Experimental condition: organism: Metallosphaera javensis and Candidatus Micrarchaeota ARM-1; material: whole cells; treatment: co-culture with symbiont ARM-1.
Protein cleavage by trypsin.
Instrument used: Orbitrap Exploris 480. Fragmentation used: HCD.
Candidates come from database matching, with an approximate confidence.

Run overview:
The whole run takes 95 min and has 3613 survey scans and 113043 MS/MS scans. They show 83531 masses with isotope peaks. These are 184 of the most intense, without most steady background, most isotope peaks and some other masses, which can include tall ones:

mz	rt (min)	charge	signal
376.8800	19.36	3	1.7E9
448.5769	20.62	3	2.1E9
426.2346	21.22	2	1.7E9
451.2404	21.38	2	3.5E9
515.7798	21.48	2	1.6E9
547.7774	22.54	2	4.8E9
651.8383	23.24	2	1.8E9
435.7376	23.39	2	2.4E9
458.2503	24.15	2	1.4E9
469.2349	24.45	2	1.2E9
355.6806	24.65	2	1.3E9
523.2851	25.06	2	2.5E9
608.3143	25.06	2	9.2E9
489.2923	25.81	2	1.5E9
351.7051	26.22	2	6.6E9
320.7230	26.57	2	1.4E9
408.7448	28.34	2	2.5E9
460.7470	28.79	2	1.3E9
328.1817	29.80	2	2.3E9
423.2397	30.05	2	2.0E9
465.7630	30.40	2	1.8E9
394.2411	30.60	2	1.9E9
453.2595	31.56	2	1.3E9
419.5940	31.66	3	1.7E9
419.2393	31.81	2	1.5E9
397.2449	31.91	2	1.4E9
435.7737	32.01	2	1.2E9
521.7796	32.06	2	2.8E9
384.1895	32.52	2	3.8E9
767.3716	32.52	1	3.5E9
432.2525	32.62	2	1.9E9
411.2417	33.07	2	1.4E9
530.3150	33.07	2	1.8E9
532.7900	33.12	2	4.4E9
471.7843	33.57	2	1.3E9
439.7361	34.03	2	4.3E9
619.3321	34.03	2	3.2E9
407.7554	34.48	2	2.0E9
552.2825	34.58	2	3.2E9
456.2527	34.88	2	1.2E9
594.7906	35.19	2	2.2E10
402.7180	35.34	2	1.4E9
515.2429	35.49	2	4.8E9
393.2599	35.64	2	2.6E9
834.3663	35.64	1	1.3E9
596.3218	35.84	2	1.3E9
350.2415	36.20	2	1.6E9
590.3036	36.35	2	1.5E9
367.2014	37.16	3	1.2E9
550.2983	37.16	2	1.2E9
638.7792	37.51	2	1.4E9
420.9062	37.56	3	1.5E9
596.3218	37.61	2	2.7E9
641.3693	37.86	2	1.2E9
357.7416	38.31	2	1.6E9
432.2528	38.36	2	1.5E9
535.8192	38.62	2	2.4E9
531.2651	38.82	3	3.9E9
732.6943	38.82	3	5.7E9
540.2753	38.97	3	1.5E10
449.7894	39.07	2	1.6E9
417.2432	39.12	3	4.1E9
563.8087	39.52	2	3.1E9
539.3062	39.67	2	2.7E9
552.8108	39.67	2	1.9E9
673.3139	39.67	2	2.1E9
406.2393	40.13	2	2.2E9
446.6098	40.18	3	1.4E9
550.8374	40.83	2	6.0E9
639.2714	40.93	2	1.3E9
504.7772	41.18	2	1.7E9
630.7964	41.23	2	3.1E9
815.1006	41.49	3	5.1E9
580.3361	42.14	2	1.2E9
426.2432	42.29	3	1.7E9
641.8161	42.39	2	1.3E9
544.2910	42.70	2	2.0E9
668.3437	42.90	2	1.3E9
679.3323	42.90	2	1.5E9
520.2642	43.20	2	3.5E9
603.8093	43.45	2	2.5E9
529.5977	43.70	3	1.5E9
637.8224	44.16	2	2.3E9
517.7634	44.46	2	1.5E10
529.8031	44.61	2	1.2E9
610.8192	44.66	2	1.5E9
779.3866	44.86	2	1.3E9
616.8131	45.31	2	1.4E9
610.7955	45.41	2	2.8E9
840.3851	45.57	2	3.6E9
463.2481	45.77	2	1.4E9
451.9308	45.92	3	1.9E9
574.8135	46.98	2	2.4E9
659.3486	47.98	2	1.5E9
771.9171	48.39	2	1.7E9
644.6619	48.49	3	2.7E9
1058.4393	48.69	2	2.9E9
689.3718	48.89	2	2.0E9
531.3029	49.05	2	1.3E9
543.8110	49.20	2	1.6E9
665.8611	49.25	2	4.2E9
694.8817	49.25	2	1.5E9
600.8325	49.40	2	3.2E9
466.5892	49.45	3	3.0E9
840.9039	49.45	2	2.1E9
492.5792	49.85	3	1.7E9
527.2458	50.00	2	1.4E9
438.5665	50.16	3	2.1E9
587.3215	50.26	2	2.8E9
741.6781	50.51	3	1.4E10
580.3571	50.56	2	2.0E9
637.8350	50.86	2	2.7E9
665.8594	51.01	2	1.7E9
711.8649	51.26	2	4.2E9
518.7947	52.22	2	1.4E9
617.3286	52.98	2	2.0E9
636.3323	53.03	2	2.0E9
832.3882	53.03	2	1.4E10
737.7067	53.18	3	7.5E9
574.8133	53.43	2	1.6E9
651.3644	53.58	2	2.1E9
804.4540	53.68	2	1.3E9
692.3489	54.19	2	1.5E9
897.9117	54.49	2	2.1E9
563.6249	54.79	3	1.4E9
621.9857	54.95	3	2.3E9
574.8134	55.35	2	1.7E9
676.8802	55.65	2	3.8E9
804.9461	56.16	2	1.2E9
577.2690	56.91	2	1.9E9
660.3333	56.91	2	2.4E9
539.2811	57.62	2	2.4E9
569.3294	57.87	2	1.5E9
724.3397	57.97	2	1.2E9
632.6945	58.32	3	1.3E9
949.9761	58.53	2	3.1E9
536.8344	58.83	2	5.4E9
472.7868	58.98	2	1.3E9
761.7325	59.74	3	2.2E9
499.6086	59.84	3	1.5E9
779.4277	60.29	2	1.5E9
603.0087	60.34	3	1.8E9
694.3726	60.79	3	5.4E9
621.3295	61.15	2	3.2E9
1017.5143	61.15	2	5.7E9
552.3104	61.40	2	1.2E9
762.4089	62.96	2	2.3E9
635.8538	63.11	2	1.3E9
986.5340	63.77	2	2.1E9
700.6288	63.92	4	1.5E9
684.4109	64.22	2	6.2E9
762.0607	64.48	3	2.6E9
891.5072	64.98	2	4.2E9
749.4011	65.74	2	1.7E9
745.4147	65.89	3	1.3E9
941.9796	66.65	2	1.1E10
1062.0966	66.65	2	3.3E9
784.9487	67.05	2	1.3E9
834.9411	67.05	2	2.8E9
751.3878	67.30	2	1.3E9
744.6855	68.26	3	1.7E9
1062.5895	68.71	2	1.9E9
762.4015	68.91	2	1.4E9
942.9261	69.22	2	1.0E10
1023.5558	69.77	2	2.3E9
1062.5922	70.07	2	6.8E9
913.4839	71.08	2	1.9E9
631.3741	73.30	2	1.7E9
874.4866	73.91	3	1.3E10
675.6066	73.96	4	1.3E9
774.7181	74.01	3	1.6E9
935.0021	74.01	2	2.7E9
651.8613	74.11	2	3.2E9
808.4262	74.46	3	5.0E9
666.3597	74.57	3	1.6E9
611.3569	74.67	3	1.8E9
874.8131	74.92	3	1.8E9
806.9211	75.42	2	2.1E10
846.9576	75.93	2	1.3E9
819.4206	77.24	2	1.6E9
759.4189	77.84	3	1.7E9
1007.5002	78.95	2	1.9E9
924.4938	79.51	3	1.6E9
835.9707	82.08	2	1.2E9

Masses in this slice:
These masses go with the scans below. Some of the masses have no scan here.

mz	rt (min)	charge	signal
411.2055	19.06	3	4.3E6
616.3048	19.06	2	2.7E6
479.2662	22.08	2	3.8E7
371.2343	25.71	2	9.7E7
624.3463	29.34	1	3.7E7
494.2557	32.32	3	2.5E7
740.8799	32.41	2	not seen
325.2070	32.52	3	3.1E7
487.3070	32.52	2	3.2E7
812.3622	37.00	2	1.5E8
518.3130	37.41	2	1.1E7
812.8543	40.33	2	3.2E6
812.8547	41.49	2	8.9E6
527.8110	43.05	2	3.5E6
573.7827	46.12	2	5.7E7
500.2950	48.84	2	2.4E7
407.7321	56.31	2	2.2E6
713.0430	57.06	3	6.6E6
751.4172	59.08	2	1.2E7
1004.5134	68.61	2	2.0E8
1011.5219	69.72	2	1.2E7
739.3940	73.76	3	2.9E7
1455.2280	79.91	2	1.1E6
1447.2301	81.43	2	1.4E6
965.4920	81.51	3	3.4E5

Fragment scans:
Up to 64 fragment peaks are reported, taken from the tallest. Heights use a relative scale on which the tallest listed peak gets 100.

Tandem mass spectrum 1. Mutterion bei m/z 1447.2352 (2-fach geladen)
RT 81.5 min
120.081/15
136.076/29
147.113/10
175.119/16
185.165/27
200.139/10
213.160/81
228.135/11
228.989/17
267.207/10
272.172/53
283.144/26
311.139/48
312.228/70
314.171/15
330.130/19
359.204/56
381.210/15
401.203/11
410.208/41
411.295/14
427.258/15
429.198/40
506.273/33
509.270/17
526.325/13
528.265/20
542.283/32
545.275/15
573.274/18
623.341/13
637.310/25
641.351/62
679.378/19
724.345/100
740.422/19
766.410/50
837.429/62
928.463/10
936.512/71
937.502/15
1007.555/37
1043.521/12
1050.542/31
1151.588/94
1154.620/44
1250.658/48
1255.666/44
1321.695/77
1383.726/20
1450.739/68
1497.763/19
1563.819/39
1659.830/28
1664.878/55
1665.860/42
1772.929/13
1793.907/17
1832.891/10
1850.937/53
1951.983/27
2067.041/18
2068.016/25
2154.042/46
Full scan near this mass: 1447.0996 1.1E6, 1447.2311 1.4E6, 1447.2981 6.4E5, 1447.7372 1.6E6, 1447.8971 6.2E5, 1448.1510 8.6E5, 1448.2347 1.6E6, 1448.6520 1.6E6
Matched peaks: 120.081 -> F immonium, 175.119 -> y1+, 185.165 -> a2+, 213.160 -> b2+, 272.172 -> y2+, 312.228 -> b3+, 314.171 -> VVD internal, 330.130 -> VDD internal, 359.204 -> y3+, 401.203 -> GETL internal, 411.295 -> b4+, 427.258 -> LVVD internal, 429.198 -> VVDD internal, 506.273 -> y4+, 526.325 -> b5+, 623.341 -> b6-H2O+, 637.310 -> y5+, 641.351 -> b6+, 724.345 -> y6+, 740.422 -> b7+, 837.429 -> y7+, 1043.521 -> b10+, 1050.542 -> y9+, 1151.588 -> y10+, 1250.658 -> y11+, 1321.695 -> y12+, 1450.739 -> y13+, 1563.819 -> y14+, 1664.878 -> y15+, 1793.907 -> y16+, 1850.937 -> y17+, 1951.983 -> y18+, 2154.042 -> y20+
Best candidate: VLVVDDVSDTGETLEAVTNVISMFSPR, probability 99%

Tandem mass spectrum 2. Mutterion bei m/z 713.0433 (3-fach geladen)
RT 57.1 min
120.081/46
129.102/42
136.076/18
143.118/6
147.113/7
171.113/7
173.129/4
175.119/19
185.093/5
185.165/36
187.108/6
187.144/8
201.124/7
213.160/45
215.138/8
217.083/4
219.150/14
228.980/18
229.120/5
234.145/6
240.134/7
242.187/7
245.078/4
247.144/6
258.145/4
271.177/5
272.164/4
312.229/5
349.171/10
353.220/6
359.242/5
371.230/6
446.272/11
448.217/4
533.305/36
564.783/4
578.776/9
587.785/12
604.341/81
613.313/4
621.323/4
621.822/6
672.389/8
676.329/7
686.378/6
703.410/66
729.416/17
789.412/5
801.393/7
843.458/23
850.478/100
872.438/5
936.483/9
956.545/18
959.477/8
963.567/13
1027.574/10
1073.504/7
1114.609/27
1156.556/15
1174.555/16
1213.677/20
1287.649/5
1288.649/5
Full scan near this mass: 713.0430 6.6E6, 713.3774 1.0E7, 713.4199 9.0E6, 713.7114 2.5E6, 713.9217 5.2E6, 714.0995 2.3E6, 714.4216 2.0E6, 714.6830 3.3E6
Matched peaks: 120.081 -> F immonium, 143.118 -> VA-CO internal, 171.113 -> VA internal, 175.119 -> y1+, 187.144 -> TL-CO internal, 201.124 -> D[+14.0157]V-CO internal, 215.138 -> TL internal, 217.083 -> SD[+14.0157] internal, 219.150 -> FV-CO internal, 229.120 -> D[+14.0157]V internal, 240.134 -> VAS-H2O internal, 242.187 -> b2+, 245.078 -> ED internal, 247.144 -> FV internal, 258.145 -> VAS internal, 271.177 -> y2-NH3+, 359.242 -> y3+, 446.272 -> y4+, 533.305 -> y5+, 578.776 -> b11-H2O++, 587.785 -> b11++, 604.341 -> y6+, 686.378 -> b6+, 703.410 -> y7+, 801.393 -> b7+, 850.478 -> y8+, 872.438 -> b8+, 959.477 -> b9+, 963.567 -> y9+, 1073.504 -> b10+, 1156.556 -> b11-H2O+, 1174.555 -> b11+, 1287.649 -> b12+, 1288.649 -> b12+ 13C
Best candidate: VK[+14.0157]SD[+14.0157]VEDASNTLFVASSAIR, probability 45%; else VK[+14.0157]SDVE[+14.0157]DASNTLFVASSAIR, probability 30%; else VK[+14.0157]SDVED[+14.0157]ASNTLFVASSAIR, probability 10%
The fragments leave the site open.

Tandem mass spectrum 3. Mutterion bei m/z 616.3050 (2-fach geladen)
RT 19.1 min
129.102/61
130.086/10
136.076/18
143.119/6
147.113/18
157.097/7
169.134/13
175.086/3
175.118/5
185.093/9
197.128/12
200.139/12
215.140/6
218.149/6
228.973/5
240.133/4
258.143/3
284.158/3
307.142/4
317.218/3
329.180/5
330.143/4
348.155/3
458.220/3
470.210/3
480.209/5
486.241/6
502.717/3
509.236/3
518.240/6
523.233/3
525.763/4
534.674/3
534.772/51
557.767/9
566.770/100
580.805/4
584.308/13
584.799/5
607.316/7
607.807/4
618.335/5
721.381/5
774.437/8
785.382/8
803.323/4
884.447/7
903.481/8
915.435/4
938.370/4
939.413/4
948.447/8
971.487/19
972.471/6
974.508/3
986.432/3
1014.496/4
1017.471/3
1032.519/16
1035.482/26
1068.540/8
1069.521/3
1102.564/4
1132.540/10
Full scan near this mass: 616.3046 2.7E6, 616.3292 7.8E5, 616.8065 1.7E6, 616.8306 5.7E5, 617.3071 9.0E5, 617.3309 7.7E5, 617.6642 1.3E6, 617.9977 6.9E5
Matched peaks: 129.102 -> y1-H2O+, 130.086 -> y1-NH3+, 136.076 -> Y immonium, 147.113 -> y1+, 157.097 -> PS-CO internal, 169.134 -> a2+, 185.093 -> PS internal, 197.128 -> b2+, 200.139 -> K[+14.0157]G internal, 258.143 -> y2-H2O+, 284.158 -> b3+, 330.143 -> PSY-H2O internal, 348.155 -> PSY internal, 470.210 -> b8-NH3++, 480.209 -> y4+, 486.241 -> y8-CH4SO++, 509.236 -> y8-H2O++, 518.240 -> y8++, 534.772 -> y9-CH4SO++, 557.767 -> y9-H2O++, 566.770 -> y9++, 584.308 -> p-CH4SO++, 721.381 -> y6-CH4SO+, 785.382 -> y6+, 884.447 -> y7-CH4SO+, 939.413 -> b8-NH3+, 948.447 -> y7+, 971.487 -> y8-CH4SO+, 1017.471 -> y8-H2O+, 1035.482 -> y8+, 1068.540 -> y9-CH4SO+, 1132.540 -> y9+
Best candidate: VPSYYK[+14.0157]GM[+15.9949]EK, probability 85%

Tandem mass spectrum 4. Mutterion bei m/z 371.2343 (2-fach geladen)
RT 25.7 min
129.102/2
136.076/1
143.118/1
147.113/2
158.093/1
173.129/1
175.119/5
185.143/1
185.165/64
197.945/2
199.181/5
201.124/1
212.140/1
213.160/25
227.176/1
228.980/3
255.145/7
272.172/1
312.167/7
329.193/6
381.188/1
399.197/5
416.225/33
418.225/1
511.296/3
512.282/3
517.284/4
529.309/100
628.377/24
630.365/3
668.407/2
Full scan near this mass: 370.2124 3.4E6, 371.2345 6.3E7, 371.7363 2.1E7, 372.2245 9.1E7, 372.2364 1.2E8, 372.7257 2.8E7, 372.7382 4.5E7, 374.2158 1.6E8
Matched peaks: 158.093 -> y1-NH3+, 173.129 -> IS-CO internal, 175.119 -> y1+, 185.165 -> a2+, 201.124 -> IS internal, 213.160 -> b2+, 255.145 -> y2-NH3+, 272.172 -> y2+, 312.167 -> y3-NH3+, 329.193 -> y3+, 399.197 -> y4-NH3+, 416.225 -> y4+, 511.296 -> y5-H2O+, 512.282 -> y5-NH3+, 529.309 -> y5+, 628.377 -> y6+
Best candidate: IVISGPR, probability 95%

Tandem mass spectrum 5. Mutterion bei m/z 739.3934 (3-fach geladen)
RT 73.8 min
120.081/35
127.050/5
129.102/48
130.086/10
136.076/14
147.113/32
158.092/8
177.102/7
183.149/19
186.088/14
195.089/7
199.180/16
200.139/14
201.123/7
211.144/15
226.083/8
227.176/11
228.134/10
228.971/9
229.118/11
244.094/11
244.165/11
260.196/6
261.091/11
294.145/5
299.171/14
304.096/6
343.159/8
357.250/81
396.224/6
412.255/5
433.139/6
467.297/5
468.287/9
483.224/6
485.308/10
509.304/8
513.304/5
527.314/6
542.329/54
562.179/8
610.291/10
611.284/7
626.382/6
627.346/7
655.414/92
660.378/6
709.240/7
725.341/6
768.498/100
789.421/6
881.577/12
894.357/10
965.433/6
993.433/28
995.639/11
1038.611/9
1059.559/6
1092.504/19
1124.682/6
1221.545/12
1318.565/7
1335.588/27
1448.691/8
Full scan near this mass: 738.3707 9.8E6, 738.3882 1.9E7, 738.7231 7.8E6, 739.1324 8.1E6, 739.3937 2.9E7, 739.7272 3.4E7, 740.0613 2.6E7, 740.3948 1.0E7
Matched peaks: 120.081 -> F immonium, 129.102 -> y1-H2O+, 130.086 -> y1-NH3+, 147.113 -> y1+, 158.092 -> GQ-CO internal, 183.149 -> PI-CO internal, 186.088 -> GQ internal, 199.180 -> II-CO internal, 200.139 -> NI-CO internal, 201.123 -> VE-CO internal, 211.144 -> PI internal, 226.083 -> EN-H2O internal, 227.176 -> II internal, 228.134 -> NI internal, 229.118 -> VE internal, 244.094 -> EN internal, 260.196 -> y2+, 261.091 -> ME internal, 299.171 -> IGQ internal, 304.096 -> b3+, 343.159 -> VEN internal, 357.250 -> y3+, 396.224 -> IGQP internal, 412.255 -> IIGQ internal, 433.139 -> b4+, 467.297 -> y4-H2O+, 468.287 -> y4-NH3+, 485.308 -> y4+, 542.329 -> y5+, 562.179 -> b5+, 655.414 -> y6+, 768.498 -> y7+, 881.577 -> y8+, 894.357 -> b8+, 965.433 -> a9+, 993.433 -> b9+, 1092.504 -> b10+, 1221.545 -> b11+, 1318.565 -> b12-NH3+, 1335.588 -> b12+
Best candidate: GDMEEFKGVVENIIIGQPIK, probability 99%

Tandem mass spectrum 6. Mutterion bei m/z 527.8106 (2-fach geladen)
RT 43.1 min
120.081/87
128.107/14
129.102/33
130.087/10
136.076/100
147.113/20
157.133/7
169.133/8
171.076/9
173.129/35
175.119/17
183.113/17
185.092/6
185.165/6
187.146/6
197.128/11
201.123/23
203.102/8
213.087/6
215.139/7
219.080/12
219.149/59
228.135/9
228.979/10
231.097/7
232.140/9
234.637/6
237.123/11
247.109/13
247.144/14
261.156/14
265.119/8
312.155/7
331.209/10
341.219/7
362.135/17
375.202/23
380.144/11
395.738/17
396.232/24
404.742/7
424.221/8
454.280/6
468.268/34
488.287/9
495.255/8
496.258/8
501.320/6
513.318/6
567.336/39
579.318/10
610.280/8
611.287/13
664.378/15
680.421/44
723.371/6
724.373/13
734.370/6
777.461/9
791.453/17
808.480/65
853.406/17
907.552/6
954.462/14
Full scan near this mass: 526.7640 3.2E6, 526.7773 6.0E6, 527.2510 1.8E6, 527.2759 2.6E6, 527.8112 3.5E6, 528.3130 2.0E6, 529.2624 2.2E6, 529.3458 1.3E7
Matched peaks: 120.081 -> F immonium, 175.119 -> y1+, 219.149 -> a2+, 228.135 -> VQ internal, 232.140 -> y2+, 234.637 -> y4++, 247.144 -> b2+, 331.209 -> y3+, 341.219 -> VQL internal, 375.202 -> b3+, 396.232 -> y7-NH3++, 404.742 -> y7++, 454.280 -> y8++, 468.268 -> y4+, 488.287 -> b4+, 567.336 -> y5+, 680.421 -> y6+, 791.453 -> y7-NH3+, 808.480 -> y7+, 907.552 -> y8+
Best candidate: FVQLVHVGR, probability 99%

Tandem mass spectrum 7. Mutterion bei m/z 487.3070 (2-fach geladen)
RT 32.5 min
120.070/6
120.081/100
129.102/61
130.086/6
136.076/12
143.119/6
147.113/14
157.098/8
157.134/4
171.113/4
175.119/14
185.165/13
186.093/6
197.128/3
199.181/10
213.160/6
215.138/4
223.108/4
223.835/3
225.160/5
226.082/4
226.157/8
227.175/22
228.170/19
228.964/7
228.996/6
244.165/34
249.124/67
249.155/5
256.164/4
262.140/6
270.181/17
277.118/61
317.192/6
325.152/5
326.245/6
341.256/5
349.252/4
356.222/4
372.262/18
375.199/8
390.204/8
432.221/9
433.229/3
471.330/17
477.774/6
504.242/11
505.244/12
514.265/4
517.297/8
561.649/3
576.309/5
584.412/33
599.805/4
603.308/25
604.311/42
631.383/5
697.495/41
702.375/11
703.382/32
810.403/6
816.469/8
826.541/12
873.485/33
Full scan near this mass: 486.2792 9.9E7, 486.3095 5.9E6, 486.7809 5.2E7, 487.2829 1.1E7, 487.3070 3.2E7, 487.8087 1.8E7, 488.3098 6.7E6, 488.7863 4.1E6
Matched peaks: 120.081 -> F immonium, 129.102 -> y1-H2O+, 130.086 -> y1-NH3+, 147.113 -> y1+, 185.165 -> LV-CO internal, 199.181 -> IL-CO internal, 213.160 -> LV internal, 226.157 -> y2-H2O+, 227.175 -> IL internal, 228.170 -> VK internal, 244.165 -> y2+, 249.124 -> a2+, 277.118 -> b2+, 326.245 -> ILV internal, 341.256 -> LVK internal, 349.252 -> y6++, 372.262 -> y3+, 390.204 -> b3+, 471.330 -> y4+, 584.412 -> y5+, 697.495 -> y6+, 826.541 -> y7+
Best candidate: FEILVKPK, probability 99%

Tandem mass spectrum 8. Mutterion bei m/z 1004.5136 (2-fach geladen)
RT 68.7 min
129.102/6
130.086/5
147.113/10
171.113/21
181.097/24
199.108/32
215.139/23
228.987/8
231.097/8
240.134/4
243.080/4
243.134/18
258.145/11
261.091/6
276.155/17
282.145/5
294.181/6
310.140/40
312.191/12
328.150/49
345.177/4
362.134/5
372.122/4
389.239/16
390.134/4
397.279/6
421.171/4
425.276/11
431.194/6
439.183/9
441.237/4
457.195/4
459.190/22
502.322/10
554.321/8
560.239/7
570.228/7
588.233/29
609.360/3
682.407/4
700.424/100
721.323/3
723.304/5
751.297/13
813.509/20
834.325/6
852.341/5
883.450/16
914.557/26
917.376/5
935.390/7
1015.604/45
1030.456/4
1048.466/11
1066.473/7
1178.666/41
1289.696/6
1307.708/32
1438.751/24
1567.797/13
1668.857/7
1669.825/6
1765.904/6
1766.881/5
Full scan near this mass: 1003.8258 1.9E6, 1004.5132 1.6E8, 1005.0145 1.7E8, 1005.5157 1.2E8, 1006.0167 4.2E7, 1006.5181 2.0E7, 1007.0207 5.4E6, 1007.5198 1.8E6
Matched peaks: 129.102 -> y1-H2O+, 130.086 -> y1-NH3+, 147.113 -> y1+, 171.113 -> PT-CO internal, 181.097 -> PT-H2O internal, 199.108 -> PT internal, 215.139 -> a2+, 231.097 -> TE internal, 243.080 -> EM-H2O internal, 243.134 -> b2+, 258.145 -> y2-H2O+, 261.091 -> EM internal, 276.155 -> y2+, 310.140 -> EPT-H2O internal, 312.191 -> a3+, 328.150 -> EPT internal, 372.122 -> EME-H2O internal, 389.239 -> y3+, 390.134 -> EME internal, 425.276 -> LPTL internal, 441.237 -> b4+, 457.195 -> EPTE internal, 459.190 -> PTEM internal, 502.322 -> y4+, 554.321 -> PTLIE internal, 588.233 -> PTEME internal, 682.407 -> y6-H2O+, 700.424 -> y6+, 751.297 -> PTEMEY internal, 813.509 -> y7+, 883.450 -> y15++, 914.557 -> y8+, 1015.604 -> y9+, 1178.666 -> y10+, 1289.696 -> y11-H2O+, 1307.708 -> y11+, 1438.751 -> y12+, 1567.797 -> y13+, 1765.904 -> y15+
Best candidate: LEPTEMEYTTLPTLIEK, probability 99%

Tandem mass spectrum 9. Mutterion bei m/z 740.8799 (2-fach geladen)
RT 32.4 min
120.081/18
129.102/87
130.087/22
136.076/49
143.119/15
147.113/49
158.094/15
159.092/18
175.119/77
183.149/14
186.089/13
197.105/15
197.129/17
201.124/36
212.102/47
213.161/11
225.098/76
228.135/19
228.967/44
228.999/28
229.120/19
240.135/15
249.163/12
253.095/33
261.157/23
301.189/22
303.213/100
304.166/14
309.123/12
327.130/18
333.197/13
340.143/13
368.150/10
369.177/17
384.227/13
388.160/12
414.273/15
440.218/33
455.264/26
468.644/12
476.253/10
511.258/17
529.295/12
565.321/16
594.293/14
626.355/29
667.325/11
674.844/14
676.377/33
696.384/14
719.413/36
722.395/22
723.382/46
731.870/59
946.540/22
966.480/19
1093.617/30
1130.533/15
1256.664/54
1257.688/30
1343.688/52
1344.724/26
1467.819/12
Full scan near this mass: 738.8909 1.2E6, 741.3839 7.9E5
Matched peaks: 120.081 -> F immonium, 136.076 -> Y immonium, 158.094 -> y1-NH3+, 175.119 -> y1+, 197.105 -> a2+, 225.098 -> b2+, 303.213 -> y2+, 388.160 -> b3+, 476.253 -> FNLT internal, 719.413 -> y6+, 731.870 -> p-H2O++, 946.540 -> y8+, 1093.617 -> y9+, 1256.664 -> y10+, 1343.688 -> y11+
Best candidate: HSYFNLTISDKR, probability 99%

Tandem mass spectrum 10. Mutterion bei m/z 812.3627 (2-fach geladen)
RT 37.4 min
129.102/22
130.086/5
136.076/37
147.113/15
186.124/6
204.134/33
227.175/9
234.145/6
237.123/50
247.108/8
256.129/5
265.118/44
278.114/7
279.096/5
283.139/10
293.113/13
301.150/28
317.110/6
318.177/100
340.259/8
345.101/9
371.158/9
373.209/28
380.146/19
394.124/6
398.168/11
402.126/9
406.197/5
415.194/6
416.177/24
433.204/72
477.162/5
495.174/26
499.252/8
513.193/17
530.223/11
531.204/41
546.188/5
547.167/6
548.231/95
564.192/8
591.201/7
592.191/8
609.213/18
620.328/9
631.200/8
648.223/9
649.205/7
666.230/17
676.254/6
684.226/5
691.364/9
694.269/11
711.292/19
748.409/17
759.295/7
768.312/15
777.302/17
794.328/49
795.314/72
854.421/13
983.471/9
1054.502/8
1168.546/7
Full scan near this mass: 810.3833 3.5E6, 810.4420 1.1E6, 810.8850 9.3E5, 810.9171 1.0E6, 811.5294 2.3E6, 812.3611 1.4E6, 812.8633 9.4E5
Matched peaks: 129.102 -> y1-H2O+, 130.086 -> y1-NH3+, 136.076 -> Y immonium, 147.113 -> y1+, 234.145 -> y2+, 265.118 -> a2+, 293.113 -> b2+, 620.328 -> y6+, 691.364 -> y7+, 854.421 -> y8+, 983.471 -> y9+, 1054.502 -> y10+, 1168.546 -> y11+
Best candidate: EYYNAEYAGSEISK, probability 90%

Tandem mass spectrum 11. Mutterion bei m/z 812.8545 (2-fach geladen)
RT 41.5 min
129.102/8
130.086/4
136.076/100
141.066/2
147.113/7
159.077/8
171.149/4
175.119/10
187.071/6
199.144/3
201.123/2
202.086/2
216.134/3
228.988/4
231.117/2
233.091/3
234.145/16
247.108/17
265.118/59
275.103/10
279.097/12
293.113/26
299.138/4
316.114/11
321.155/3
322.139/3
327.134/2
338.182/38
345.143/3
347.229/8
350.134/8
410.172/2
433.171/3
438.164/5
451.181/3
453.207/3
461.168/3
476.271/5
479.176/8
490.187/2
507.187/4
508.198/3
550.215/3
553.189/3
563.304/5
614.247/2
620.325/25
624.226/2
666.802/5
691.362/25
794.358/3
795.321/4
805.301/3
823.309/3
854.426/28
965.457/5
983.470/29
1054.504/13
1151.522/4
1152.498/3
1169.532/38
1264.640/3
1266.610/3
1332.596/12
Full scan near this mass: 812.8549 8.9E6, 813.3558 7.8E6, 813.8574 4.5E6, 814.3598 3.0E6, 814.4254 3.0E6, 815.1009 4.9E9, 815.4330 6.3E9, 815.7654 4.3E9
Against scan 10, the neutral mass is about 0.98 Da heavier. The peaks in common include that scan's b2+, y1+, y2+, y6+, y7+, y8+, y9+ and y10+. Moved by the same mass: scan 10's y11+ to 1169.532.
Matched peaks: 129.102 -> y1-H2O+, 130.086 -> y1-NH3+, 136.076 -> Y immonium, 147.113 -> y1+, 159.077 -> N[+0.9840]A-CO internal, 187.071 -> N[+0.9840]A internal, 201.123 -> IS internal, 216.134 -> y2-H2O+, 234.145 -> y2+, 265.118 -> a2+, 275.103 -> b2-H2O+, 279.097 -> YN[+0.9840] internal, 293.113 -> b2+, 299.138 -> YY-CO internal, 316.114 -> N[+0.9840]AE internal, 327.134 -> YY internal, 345.143 -> AGSE internal, 347.229 -> y3+, 350.134 -> YN[+0.9840]A internal, 438.164 -> b3-H2O+, 476.271 -> y4+, 479.176 -> YN[+0.9840]AE internal, 553.189 -> b4-H2O+, 563.304 -> y5+, 620.325 -> y6+, 624.226 -> b5-H2O+, 666.802 -> y12++, 691.362 -> y7+, 854.426 -> y8+, 965.457 -> y9-H2O+, 983.470 -> y9+, 1054.504 -> y10+, 1151.522 -> y11-H2O+, 1152.498 -> y11-NH3+, 1169.532 -> y11+, 1332.596 -> y12+
Best candidate: EYYN[+0.9840]AEYAGSEISK, probability 99%

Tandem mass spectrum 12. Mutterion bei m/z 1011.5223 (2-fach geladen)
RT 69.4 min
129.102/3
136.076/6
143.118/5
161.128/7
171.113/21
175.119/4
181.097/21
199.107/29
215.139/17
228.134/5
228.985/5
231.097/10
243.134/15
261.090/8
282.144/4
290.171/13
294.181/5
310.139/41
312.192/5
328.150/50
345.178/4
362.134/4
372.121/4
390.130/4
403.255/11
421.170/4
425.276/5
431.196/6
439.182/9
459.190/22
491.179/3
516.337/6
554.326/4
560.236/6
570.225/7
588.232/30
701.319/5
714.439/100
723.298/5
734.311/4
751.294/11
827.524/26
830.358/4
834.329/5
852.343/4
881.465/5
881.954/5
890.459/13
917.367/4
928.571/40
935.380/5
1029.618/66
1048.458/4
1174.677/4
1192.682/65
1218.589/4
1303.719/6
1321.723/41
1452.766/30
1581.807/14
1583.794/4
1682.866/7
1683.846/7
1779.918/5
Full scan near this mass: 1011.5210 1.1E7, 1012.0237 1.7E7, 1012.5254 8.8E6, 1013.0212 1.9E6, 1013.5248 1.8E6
Relative to scan 8, the neutral mass is about 14.02 Da heavier. Recurring here: scan 8's b2+. Moved by the same mass: that scan's y1+ to 161.128, y2+ to 290.171, y3+ to 403.255, y4+ to 516.337, y6+ to 714.439.
Matched peaks: 136.076 -> Y immonium, 143.118 -> y1-H2O+, 161.128 -> y1+, 171.113 -> PT-CO internal, 181.097 -> PT-H2O internal, 199.107 -> PT internal, 215.139 -> a2+, 231.097 -> TE internal, 243.134 -> b2+, 261.090 -> EM internal, 290.171 -> y2+, 310.139 -> EPT-H2O internal, 312.192 -> a3+, 328.150 -> EPT internal, 372.121 -> EME-H2O internal, 390.130 -> EME internal, 403.255 -> y3+, 425.276 -> LPTL internal, 459.190 -> PTEM internal, 491.179 -> TEME internal, 516.337 -> y4+, 588.232 -> PTEME internal, 701.319 -> b6+, 714.439 -> y6+, 751.294 -> PTEMEY internal, 827.524 -> y7+, 830.358 -> b7+, 890.459 -> y15++, 928.571 -> y8+, 1029.618 -> y9+, 1174.677 -> y10-H2O+, 1192.682 -> y10+, 1303.719 -> y11-H2O+, 1321.723 -> y11+, 1452.766 -> y12+, 1581.807 -> y13+, 1682.866 -> y14+, 1779.918 -> y15+
Best candidate: LEPTEMEYTTLPTLIEK[+14.0157], probability 80%; else LEPTEMEYTTLPTLIE[+14.0157]K, probability 10%
The fragments leave the site open.

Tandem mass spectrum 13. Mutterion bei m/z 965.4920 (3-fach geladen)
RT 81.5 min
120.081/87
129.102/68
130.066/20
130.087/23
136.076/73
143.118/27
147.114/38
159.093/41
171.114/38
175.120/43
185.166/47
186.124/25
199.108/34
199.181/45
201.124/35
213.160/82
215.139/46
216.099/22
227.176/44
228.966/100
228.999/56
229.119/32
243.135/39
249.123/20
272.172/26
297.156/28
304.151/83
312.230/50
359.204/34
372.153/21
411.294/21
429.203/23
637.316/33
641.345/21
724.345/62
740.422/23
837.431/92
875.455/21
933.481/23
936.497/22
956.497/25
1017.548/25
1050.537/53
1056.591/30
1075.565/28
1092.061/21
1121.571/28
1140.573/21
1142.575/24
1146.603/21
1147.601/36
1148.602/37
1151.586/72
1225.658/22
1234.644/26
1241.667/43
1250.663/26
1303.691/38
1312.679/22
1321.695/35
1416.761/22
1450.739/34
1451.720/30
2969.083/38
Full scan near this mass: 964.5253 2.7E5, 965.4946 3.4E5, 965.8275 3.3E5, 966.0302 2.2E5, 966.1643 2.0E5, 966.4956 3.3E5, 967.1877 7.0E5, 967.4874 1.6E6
Matched peaks: 120.081 -> F immonium, 175.120 -> y1+, 185.166 -> a2+, 213.160 -> b2+, 272.172 -> y2+, 312.230 -> b3+, 359.204 -> y3+, 411.294 -> b4+, 637.316 -> y5+, 641.345 -> b6+, 724.345 -> y6+, 740.422 -> b7+, 837.431 -> y7+, 936.497 -> y8+, 1050.537 -> y9+, 1151.586 -> y10+, 1250.663 -> y11+, 1303.691 -> y12-H2O+, 1321.695 -> y12+, 1450.739 -> y13+
Best candidate: VLVVDDVSDTGETLEAVTNVISMFSPR with an M+1 precursor, probability 99%

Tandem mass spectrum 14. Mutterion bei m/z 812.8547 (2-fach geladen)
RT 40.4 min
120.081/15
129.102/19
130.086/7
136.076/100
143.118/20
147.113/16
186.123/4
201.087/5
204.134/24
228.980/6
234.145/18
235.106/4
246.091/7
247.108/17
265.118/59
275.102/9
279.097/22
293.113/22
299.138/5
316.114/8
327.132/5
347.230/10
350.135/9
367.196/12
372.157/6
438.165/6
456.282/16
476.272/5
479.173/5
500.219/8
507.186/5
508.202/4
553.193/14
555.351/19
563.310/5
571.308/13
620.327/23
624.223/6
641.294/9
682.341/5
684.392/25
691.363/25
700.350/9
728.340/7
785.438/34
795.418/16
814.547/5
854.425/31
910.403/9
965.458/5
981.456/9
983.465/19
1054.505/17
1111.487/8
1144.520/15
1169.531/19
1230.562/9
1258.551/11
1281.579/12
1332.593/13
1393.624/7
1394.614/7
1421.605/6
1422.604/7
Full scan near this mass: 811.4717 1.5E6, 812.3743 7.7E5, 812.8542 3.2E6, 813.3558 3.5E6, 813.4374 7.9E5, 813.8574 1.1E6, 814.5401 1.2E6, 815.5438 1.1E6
Same precursor as scan 11. Recurring here: scan 11's y4+, y6+, y7+, y8+, y9+, y10+, y11+ and y12+.
Matched peaks: 129.102 -> y1-H2O+, 130.086 -> y1-NH3+, 136.076 -> Y immonium, 147.113 -> y1+, 201.087 -> AE internal, 234.145 -> y2+, 235.106 -> YA internal, 265.118 -> a2+, 275.102 -> b2-H2O+, 279.097 -> YN[+0.9840] internal, 293.113 -> b2+, 299.138 -> YY-CO internal, 316.114 -> N[+0.9840]AE internal, 327.132 -> YY internal, 347.230 -> y3+, 350.135 -> YN[+0.9840]A internal, 438.165 -> b3-H2O+, 476.272 -> y4+, 553.193 -> b4-H2O+, 620.327 -> y6+, 691.363 -> y7+, 854.425 -> y8+, 965.458 -> y9-H2O+, 983.465 -> y9+, 1054.505 -> y10+, 1169.531 -> y11+, 1332.593 -> y12+
Best candidate: EYYN[+0.9840]AEYAGSEISK, probability 99%

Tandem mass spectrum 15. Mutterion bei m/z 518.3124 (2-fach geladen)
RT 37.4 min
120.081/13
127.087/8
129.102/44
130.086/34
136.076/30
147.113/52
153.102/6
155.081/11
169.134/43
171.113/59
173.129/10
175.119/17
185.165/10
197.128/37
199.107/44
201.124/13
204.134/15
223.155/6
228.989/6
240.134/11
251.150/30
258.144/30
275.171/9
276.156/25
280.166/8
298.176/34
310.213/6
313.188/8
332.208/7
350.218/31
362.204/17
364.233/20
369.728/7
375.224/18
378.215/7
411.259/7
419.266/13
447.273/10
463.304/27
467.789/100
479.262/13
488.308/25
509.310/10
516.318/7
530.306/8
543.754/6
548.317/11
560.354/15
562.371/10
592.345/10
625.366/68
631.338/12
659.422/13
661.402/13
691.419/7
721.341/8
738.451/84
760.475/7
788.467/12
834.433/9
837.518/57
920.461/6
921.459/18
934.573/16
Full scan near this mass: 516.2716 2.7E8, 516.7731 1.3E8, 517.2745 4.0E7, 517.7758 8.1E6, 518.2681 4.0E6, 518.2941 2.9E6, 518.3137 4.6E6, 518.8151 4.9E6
Matched peaks: 129.102 -> y1-H2O+, 130.086 -> y1-NH3+, 147.113 -> y1+, 169.134 -> PV-CO internal, 171.113 -> a2+, 197.128 -> PV internal, 199.107 -> b2+, 223.155 -> IH-CO internal, 251.150 -> IH internal, 258.144 -> y2-H2O+, 276.156 -> y2+, 280.166 -> b3-H2O+, 298.176 -> b3+, 310.213 -> PVI internal, 313.188 -> y5++, 350.218 -> VIH internal, 364.233 -> IHL internal, 369.728 -> y6++, 375.224 -> y3+, 411.259 -> b4+, 419.266 -> y7++, 447.273 -> PVIH internal, 463.304 -> VIHL internal, 467.789 -> y8++, 479.262 -> HLVE internal, 488.308 -> y4+, 509.310 -> p-H2O++, 530.306 -> b5-H2O+, 548.317 -> b5+, 560.354 -> PVIHL internal, 625.366 -> y5+, 659.422 -> PVIHLV internal, 661.402 -> b6+, 738.451 -> y6+, 760.475 -> b7+, 837.518 -> y7+, 934.573 -> y8+
Best candidate: TPVIHLVEK, probability 99%

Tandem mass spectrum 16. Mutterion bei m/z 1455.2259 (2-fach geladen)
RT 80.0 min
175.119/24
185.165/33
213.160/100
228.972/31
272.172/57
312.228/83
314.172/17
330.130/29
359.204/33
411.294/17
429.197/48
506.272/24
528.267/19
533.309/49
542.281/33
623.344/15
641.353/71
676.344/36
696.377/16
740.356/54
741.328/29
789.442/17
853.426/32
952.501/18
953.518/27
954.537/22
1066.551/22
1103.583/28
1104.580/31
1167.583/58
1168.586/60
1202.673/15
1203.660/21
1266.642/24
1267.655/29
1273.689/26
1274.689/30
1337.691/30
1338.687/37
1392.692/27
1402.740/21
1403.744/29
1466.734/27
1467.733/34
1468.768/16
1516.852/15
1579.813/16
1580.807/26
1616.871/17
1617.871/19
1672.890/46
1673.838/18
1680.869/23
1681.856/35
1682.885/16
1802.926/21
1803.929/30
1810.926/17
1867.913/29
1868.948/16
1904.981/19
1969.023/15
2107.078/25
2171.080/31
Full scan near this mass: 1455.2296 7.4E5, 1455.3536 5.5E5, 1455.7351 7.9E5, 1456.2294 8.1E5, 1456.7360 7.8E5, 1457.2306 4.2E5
Against scan 1, the neutral mass is about 15.98 Da heavier. Shared peaks include scan 1's b2+, b3+, b4+, b6+, y1+, y2+, y3+ and y4+. Moved by the same mass: scan 1's y7+ to 853.426, y10+ to 1167.583, y11+ to 1266.642, y12+ to 1337.691, y13+ to 1466.734.
Matched peaks: 175.119 -> y1+, 185.165 -> a2+, 213.160 -> b2+, 272.172 -> y2+, 312.228 -> b3+, 314.172 -> VVD internal, 330.130 -> VDD internal, 359.204 -> y3+, 411.294 -> b4+, 429.197 -> VVDD internal, 506.272 -> y4+, 623.344 -> b6-H2O+, 641.353 -> b6+, 676.344 -> y6-CH4SO+, 853.426 -> y7+, 952.501 -> y8+, 1103.583 -> y10-CH4SO+, 1104.580 -> y10-CH4SO+ 13C, 1167.583 -> y10+, 1168.586 -> y10+ 13C, 1266.642 -> y11+, 1267.655 -> y11+ 13C, 1273.689 -> y12-CH4SO+, 1274.689 -> y12-CH4SO+ 13C, 1337.691 -> y12+, 1338.687 -> y12+ 13C, 1402.740 -> y13-CH4SO+, 1403.744 -> y13-CH4SO+ 13C, 1466.734 -> y13+, 1467.733 -> y13+ 13C, 1579.813 -> y14+, 1580.807 -> y14+ 13C, 1616.871 -> y15-CH4SO+, 1617.871 -> y15-CH4SO+ 13C, 1680.869 -> y15+, 1802.926 -> y17-CH4SO+, 1803.929 -> y17-CH4SO+ 13C
Best candidate: VLVVDDVSDTGETLEAVTNVISM[+15.9949]FSPR, probability 99%

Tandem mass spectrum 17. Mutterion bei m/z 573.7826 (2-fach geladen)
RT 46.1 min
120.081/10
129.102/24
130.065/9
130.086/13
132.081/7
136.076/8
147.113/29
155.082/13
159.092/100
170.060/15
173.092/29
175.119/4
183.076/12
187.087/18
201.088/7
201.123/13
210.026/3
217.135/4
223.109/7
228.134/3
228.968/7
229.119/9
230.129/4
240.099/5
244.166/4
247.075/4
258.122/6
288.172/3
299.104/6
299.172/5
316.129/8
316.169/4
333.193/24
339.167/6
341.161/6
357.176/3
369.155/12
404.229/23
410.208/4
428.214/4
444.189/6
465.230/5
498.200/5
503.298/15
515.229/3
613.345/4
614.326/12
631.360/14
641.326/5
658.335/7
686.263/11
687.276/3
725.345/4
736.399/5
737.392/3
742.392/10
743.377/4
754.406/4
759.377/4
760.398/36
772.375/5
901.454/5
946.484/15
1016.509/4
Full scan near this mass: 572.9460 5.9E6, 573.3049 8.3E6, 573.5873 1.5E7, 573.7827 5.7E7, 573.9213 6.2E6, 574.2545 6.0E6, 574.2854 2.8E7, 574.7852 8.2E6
Matched peaks: 129.102 -> y1-H2O+, 130.086 -> y1-NH3+, 147.113 -> y1+, 159.092 -> W immonium, 173.092 -> a2+, 183.076 -> b2-H2O+, 201.088 -> b2+, 228.134 -> QV internal, 299.172 -> QVA internal, 316.129 -> WE internal, 316.169 -> y2-NH3+, 333.193 -> y2+, 339.167 -> EQV-H2O internal, 357.176 -> EQV internal, 369.155 -> b3-H2O+, 404.229 -> y3+, 428.214 -> EQVA internal, 444.189 -> WEQ internal, 465.230 -> y7-NH3++, 498.200 -> b4-H2O+, 503.298 -> y4+, 515.229 -> AWEQ internal, 614.326 -> y5-NH3+, 631.360 -> y5+, 742.392 -> y6-H2O+, 743.377 -> y6-NH3+, 760.398 -> y6+, 946.484 -> y7+
Best candidate: EAWEQVAWK, probability 99%

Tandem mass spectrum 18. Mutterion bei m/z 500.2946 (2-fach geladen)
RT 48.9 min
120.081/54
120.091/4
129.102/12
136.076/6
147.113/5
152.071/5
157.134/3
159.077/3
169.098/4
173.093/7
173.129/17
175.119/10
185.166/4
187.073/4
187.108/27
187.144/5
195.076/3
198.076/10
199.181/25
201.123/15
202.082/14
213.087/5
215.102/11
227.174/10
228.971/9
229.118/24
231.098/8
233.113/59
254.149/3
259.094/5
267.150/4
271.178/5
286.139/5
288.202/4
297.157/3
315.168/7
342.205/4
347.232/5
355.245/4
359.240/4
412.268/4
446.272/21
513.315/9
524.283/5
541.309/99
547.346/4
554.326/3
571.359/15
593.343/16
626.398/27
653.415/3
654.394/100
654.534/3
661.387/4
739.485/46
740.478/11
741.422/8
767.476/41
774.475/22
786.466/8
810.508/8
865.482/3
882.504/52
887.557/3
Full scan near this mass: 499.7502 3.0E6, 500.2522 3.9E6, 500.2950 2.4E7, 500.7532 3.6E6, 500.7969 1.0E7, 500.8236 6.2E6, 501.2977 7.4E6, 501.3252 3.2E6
Matched peaks: 159.077 -> GE-CO internal, 187.073 -> GE internal, 199.181 -> IL-CO internal, 201.123 -> LD-CO internal, 215.102 -> y2-H2O+, 227.174 -> IL internal, 229.118 -> LD internal, 233.113 -> y2+, 286.139 -> VGE internal, 342.205 -> ILD internal, 355.245 -> b3+, 412.268 -> b4+, 513.315 -> a5+, 524.283 -> b5-NH3+, 541.309 -> b5+, 626.398 -> a6+, 654.394 -> b6+, 739.485 -> a7+, 767.476 -> b7+, 865.482 -> b8-NH3+, 882.504 -> b8+
Best candidate: RVVGEILDV, probability 90%

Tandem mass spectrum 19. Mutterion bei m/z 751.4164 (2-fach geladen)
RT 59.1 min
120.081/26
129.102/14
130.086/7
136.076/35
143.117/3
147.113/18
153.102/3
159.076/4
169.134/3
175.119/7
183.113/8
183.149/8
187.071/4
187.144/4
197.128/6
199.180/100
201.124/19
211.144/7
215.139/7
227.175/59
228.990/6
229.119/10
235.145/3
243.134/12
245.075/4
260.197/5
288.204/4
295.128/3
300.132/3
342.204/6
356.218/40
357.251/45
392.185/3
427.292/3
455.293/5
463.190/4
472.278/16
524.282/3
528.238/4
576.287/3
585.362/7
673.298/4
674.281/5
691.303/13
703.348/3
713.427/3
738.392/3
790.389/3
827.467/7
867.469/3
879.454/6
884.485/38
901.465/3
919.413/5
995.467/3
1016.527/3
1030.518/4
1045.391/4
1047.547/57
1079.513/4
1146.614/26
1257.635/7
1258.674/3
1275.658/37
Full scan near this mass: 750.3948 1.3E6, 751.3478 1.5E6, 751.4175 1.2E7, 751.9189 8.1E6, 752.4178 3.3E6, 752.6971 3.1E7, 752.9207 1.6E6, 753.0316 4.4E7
Matched peaks: 129.102 -> y1-H2O+, 130.086 -> y1-NH3+, 136.076 -> Y immonium, 147.113 -> y1+, 183.149 -> PL-CO internal, 199.180 -> a2+, 201.124 -> ID-CO internal, 211.144 -> PL internal, 227.175 -> b2+, 229.119 -> ID internal, 260.197 -> y2+, 300.132 -> GNQ internal, 342.204 -> b3+, 357.251 -> y3+, 392.185 -> DIY internal, 427.292 -> a4+, 455.293 -> b4+, 472.278 -> y4+, 524.282 -> y9++, 585.362 -> y5+, 713.427 -> y6+, 827.467 -> y7+, 867.469 -> y8-NH3+, 884.485 -> y8+, 1030.518 -> y9-NH3+, 1047.547 -> y9+, 1257.635 -> y11-H2O+, 1275.658 -> y11+
Best candidate: LIDIYGNQLDPLK, probability 99%

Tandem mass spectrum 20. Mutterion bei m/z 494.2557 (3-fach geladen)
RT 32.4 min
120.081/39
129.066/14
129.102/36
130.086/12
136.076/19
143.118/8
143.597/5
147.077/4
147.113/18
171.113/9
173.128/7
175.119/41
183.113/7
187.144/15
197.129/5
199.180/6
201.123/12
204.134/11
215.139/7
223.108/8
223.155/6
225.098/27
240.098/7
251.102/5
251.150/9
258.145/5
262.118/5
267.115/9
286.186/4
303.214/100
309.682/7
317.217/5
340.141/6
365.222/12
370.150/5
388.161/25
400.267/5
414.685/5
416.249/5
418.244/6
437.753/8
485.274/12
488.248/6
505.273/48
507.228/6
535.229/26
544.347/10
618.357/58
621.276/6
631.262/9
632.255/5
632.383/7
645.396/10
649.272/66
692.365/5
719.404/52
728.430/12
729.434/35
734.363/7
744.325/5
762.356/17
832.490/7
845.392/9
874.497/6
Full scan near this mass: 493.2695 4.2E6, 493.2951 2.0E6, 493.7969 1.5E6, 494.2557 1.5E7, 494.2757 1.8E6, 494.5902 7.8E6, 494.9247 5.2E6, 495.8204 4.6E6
Same neutral mass as scan 9, at another charge and at about the same time. Recurring here: that scan's b2+, b3+, y1+, y2+ and y6+.
Matched peaks: 120.081 -> F immonium, 136.076 -> Y immonium, 143.597 -> y2-NH3++, 173.128 -> IS-CO internal, 175.119 -> y1+, 183.113 -> IS-H2O internal, 187.144 -> LT-CO internal, 197.129 -> LT-H2O internal, 201.123 -> IS internal, 215.139 -> LT internal, 223.108 -> SY-CO internal, 225.098 -> b2+, 251.102 -> SY internal, 262.118 -> FN internal, 286.186 -> y2-NH3+, 303.214 -> y2+, 309.682 -> y5++, 370.150 -> b3-H2O+, 388.161 -> b3+, 418.244 -> y3+, 488.248 -> p-H2O+++, 505.273 -> y4+, 535.229 -> b4+, 618.357 -> y5+, 621.276 -> a5+, 631.262 -> b5-H2O+, 649.272 -> b5+, 719.404 -> y6+, 734.363 -> a6+, 762.356 -> b6+, 832.490 -> y7+, 845.392 -> b7-H2O+
Best candidate: HSYFNLTISDKR, probability 99%

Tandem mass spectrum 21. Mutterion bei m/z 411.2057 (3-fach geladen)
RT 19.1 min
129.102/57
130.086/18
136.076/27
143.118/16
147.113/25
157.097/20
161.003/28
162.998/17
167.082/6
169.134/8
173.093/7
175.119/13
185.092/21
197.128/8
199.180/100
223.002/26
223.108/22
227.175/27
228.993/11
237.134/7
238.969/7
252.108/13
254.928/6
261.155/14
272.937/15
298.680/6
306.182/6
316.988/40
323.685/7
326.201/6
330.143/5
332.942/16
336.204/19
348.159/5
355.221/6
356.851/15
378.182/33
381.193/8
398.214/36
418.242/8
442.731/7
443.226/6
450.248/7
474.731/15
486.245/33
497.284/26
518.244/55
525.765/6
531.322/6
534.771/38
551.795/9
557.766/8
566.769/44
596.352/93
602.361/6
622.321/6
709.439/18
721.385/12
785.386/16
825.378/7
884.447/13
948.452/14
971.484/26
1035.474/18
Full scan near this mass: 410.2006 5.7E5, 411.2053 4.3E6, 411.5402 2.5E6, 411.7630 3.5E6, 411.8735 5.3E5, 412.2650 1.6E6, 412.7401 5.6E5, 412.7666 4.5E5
Same neutral mass as scan 3, at another charge and at about the same time. The peaks in common include scan 3's b2+, y1+, y6+, y7+, y8+, y8++ and y9++.
Matched peaks: 129.102 -> y1-H2O+, 130.086 -> y1-NH3+, 136.076 -> Y immonium, 147.113 -> y1+, 169.134 -> a2+, 197.128 -> b2+, 378.182 -> y9+++, 442.731 -> y7-CH4SO++, 474.731 -> y7++, 486.245 -> y8-CH4SO++, 518.244 -> y8++, 534.771 -> y9-CH4SO++, 557.766 -> y9-H2O++, 566.769 -> y9++, 622.321 -> y5+, 721.385 -> y6-CH4SO+, 785.386 -> y6+, 884.447 -> y7-CH4SO+, 948.452 -> y7+, 971.484 -> y8-CH4SO+, 1035.474 -> y8+
Best candidate: VPSYYK[+14.0157]GM[+15.9949]EK, probability 65%; else VPSYYKGM[+15.9949]E[+14.0157]K, probability 20%
The fragments leave the site open.

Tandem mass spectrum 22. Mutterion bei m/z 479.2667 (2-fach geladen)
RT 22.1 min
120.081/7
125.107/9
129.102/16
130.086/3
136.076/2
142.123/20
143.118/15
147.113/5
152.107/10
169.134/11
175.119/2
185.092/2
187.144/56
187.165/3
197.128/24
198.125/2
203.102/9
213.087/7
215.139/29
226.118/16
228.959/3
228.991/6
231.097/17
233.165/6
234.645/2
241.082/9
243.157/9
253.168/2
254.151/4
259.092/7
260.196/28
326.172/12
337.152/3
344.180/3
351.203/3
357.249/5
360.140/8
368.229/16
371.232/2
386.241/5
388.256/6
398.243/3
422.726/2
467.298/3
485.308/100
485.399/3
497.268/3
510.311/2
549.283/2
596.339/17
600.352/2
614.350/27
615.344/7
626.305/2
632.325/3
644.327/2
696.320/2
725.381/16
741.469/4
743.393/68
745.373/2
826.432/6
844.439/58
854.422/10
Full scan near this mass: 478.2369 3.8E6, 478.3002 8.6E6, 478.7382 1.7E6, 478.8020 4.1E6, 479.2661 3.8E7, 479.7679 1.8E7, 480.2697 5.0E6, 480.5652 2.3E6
Matched peaks: 187.144 -> a2+, 197.128 -> b2-H2O+, 198.125 -> PQ-CO internal, 203.102 -> TE-CO internal, 213.087 -> TE-H2O internal, 215.139 -> b2+, 226.118 -> PQ internal, 231.097 -> TE internal, 234.645 -> y4-NH3++, 241.082 -> EE-H2O internal, 243.157 -> y4++, 259.092 -> EE internal, 260.196 -> y2+, 326.172 -> b3-H2O+, 344.180 -> b3+, 360.140 -> TEE internal, 368.229 -> PQK[+14.0157] internal, 371.232 -> y3-NH3+, 388.256 -> y3+, 422.726 -> y7++, 467.298 -> y4-H2O+, 485.308 -> y4+, 497.268 -> EPQK[+14.0157] internal, 596.339 -> y5-H2O+, 614.350 -> y5+, 725.381 -> y6-H2O+, 743.393 -> y6+, 826.432 -> y7-H2O+, 844.439 -> y7+
Best candidate: LTEEPQK[+14.0157]V, probability 90%

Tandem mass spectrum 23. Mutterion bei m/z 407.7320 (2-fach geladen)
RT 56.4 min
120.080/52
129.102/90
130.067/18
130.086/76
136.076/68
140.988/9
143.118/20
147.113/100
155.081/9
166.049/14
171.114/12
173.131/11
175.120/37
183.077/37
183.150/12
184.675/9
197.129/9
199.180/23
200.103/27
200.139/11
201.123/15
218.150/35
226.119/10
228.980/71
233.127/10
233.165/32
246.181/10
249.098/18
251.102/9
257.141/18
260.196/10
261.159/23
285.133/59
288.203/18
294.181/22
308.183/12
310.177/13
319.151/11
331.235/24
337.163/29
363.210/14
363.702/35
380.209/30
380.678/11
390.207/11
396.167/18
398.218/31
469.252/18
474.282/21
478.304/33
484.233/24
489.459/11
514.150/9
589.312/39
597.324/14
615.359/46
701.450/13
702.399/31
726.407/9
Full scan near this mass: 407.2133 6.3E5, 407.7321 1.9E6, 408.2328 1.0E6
Matched peaks: 120.080 -> F immonium, 129.102 -> y1-H2O+, 130.086 -> y1-NH3+, 147.113 -> y1+, 183.077 -> b2-NH3+, 200.103 -> b2+, 200.139 -> y2-H2O+, 201.123 -> y2-NH3+, 218.150 -> y2+, 308.183 -> y5++, 319.151 -> b3-H2O+, 331.235 -> y3+, 337.163 -> b3+, 363.702 -> y6-NH3++, 398.218 -> HFL internal, 478.304 -> y4+, 484.233 -> b4+, 615.359 -> y5+
Best candidate: AQHFLAK, probability 98%

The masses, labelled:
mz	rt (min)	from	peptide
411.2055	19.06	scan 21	VPSYYK[+14.0157]GM[+15.9949]EK (site uncertain)
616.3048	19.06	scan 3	VPSYYK[+14.0157]GM[+15.9949]EK
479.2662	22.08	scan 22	LTEEPQK[+14.0157]V
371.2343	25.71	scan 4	IVISGPR
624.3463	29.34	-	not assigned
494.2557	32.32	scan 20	HSYFNLTISDKR
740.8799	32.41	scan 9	HSYFNLTISDKR
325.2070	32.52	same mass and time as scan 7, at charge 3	FEILVKPK
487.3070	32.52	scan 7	FEILVKPK
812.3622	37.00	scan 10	EYYNAEYAGSEISK
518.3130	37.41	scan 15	TPVIHLVEK
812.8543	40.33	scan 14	EYYN[+0.9840]AEYAGSEISK
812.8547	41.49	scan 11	EYYN[+0.9840]AEYAGSEISK
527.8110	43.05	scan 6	FVQLVHVGR
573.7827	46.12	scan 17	EAWEQVAWK
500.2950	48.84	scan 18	RVVGEILDV
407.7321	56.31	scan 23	AQHFLAK
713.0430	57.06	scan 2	VK[+14.0157]SD[+14.0157]VEDASNTLFVASSAIR (site uncertain)
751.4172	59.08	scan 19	LIDIYGNQLDPLK
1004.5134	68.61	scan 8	LEPTEMEYTTLPTLIEK
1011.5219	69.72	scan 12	LEPTEMEYTTLPTLIEK[+14.0157] (site uncertain)
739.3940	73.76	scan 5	GDMEEFKGVVENIIIGQPIK
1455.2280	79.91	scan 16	VLVVDDVSDTGETLEAVTNVISM[+15.9949]FSPR
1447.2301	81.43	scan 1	VLVVDDVSDTGETLEAVTNVISMFSPR
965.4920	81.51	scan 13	VLVVDDVSDTGETLEAVTNVISMFSPR with an M+1 precursor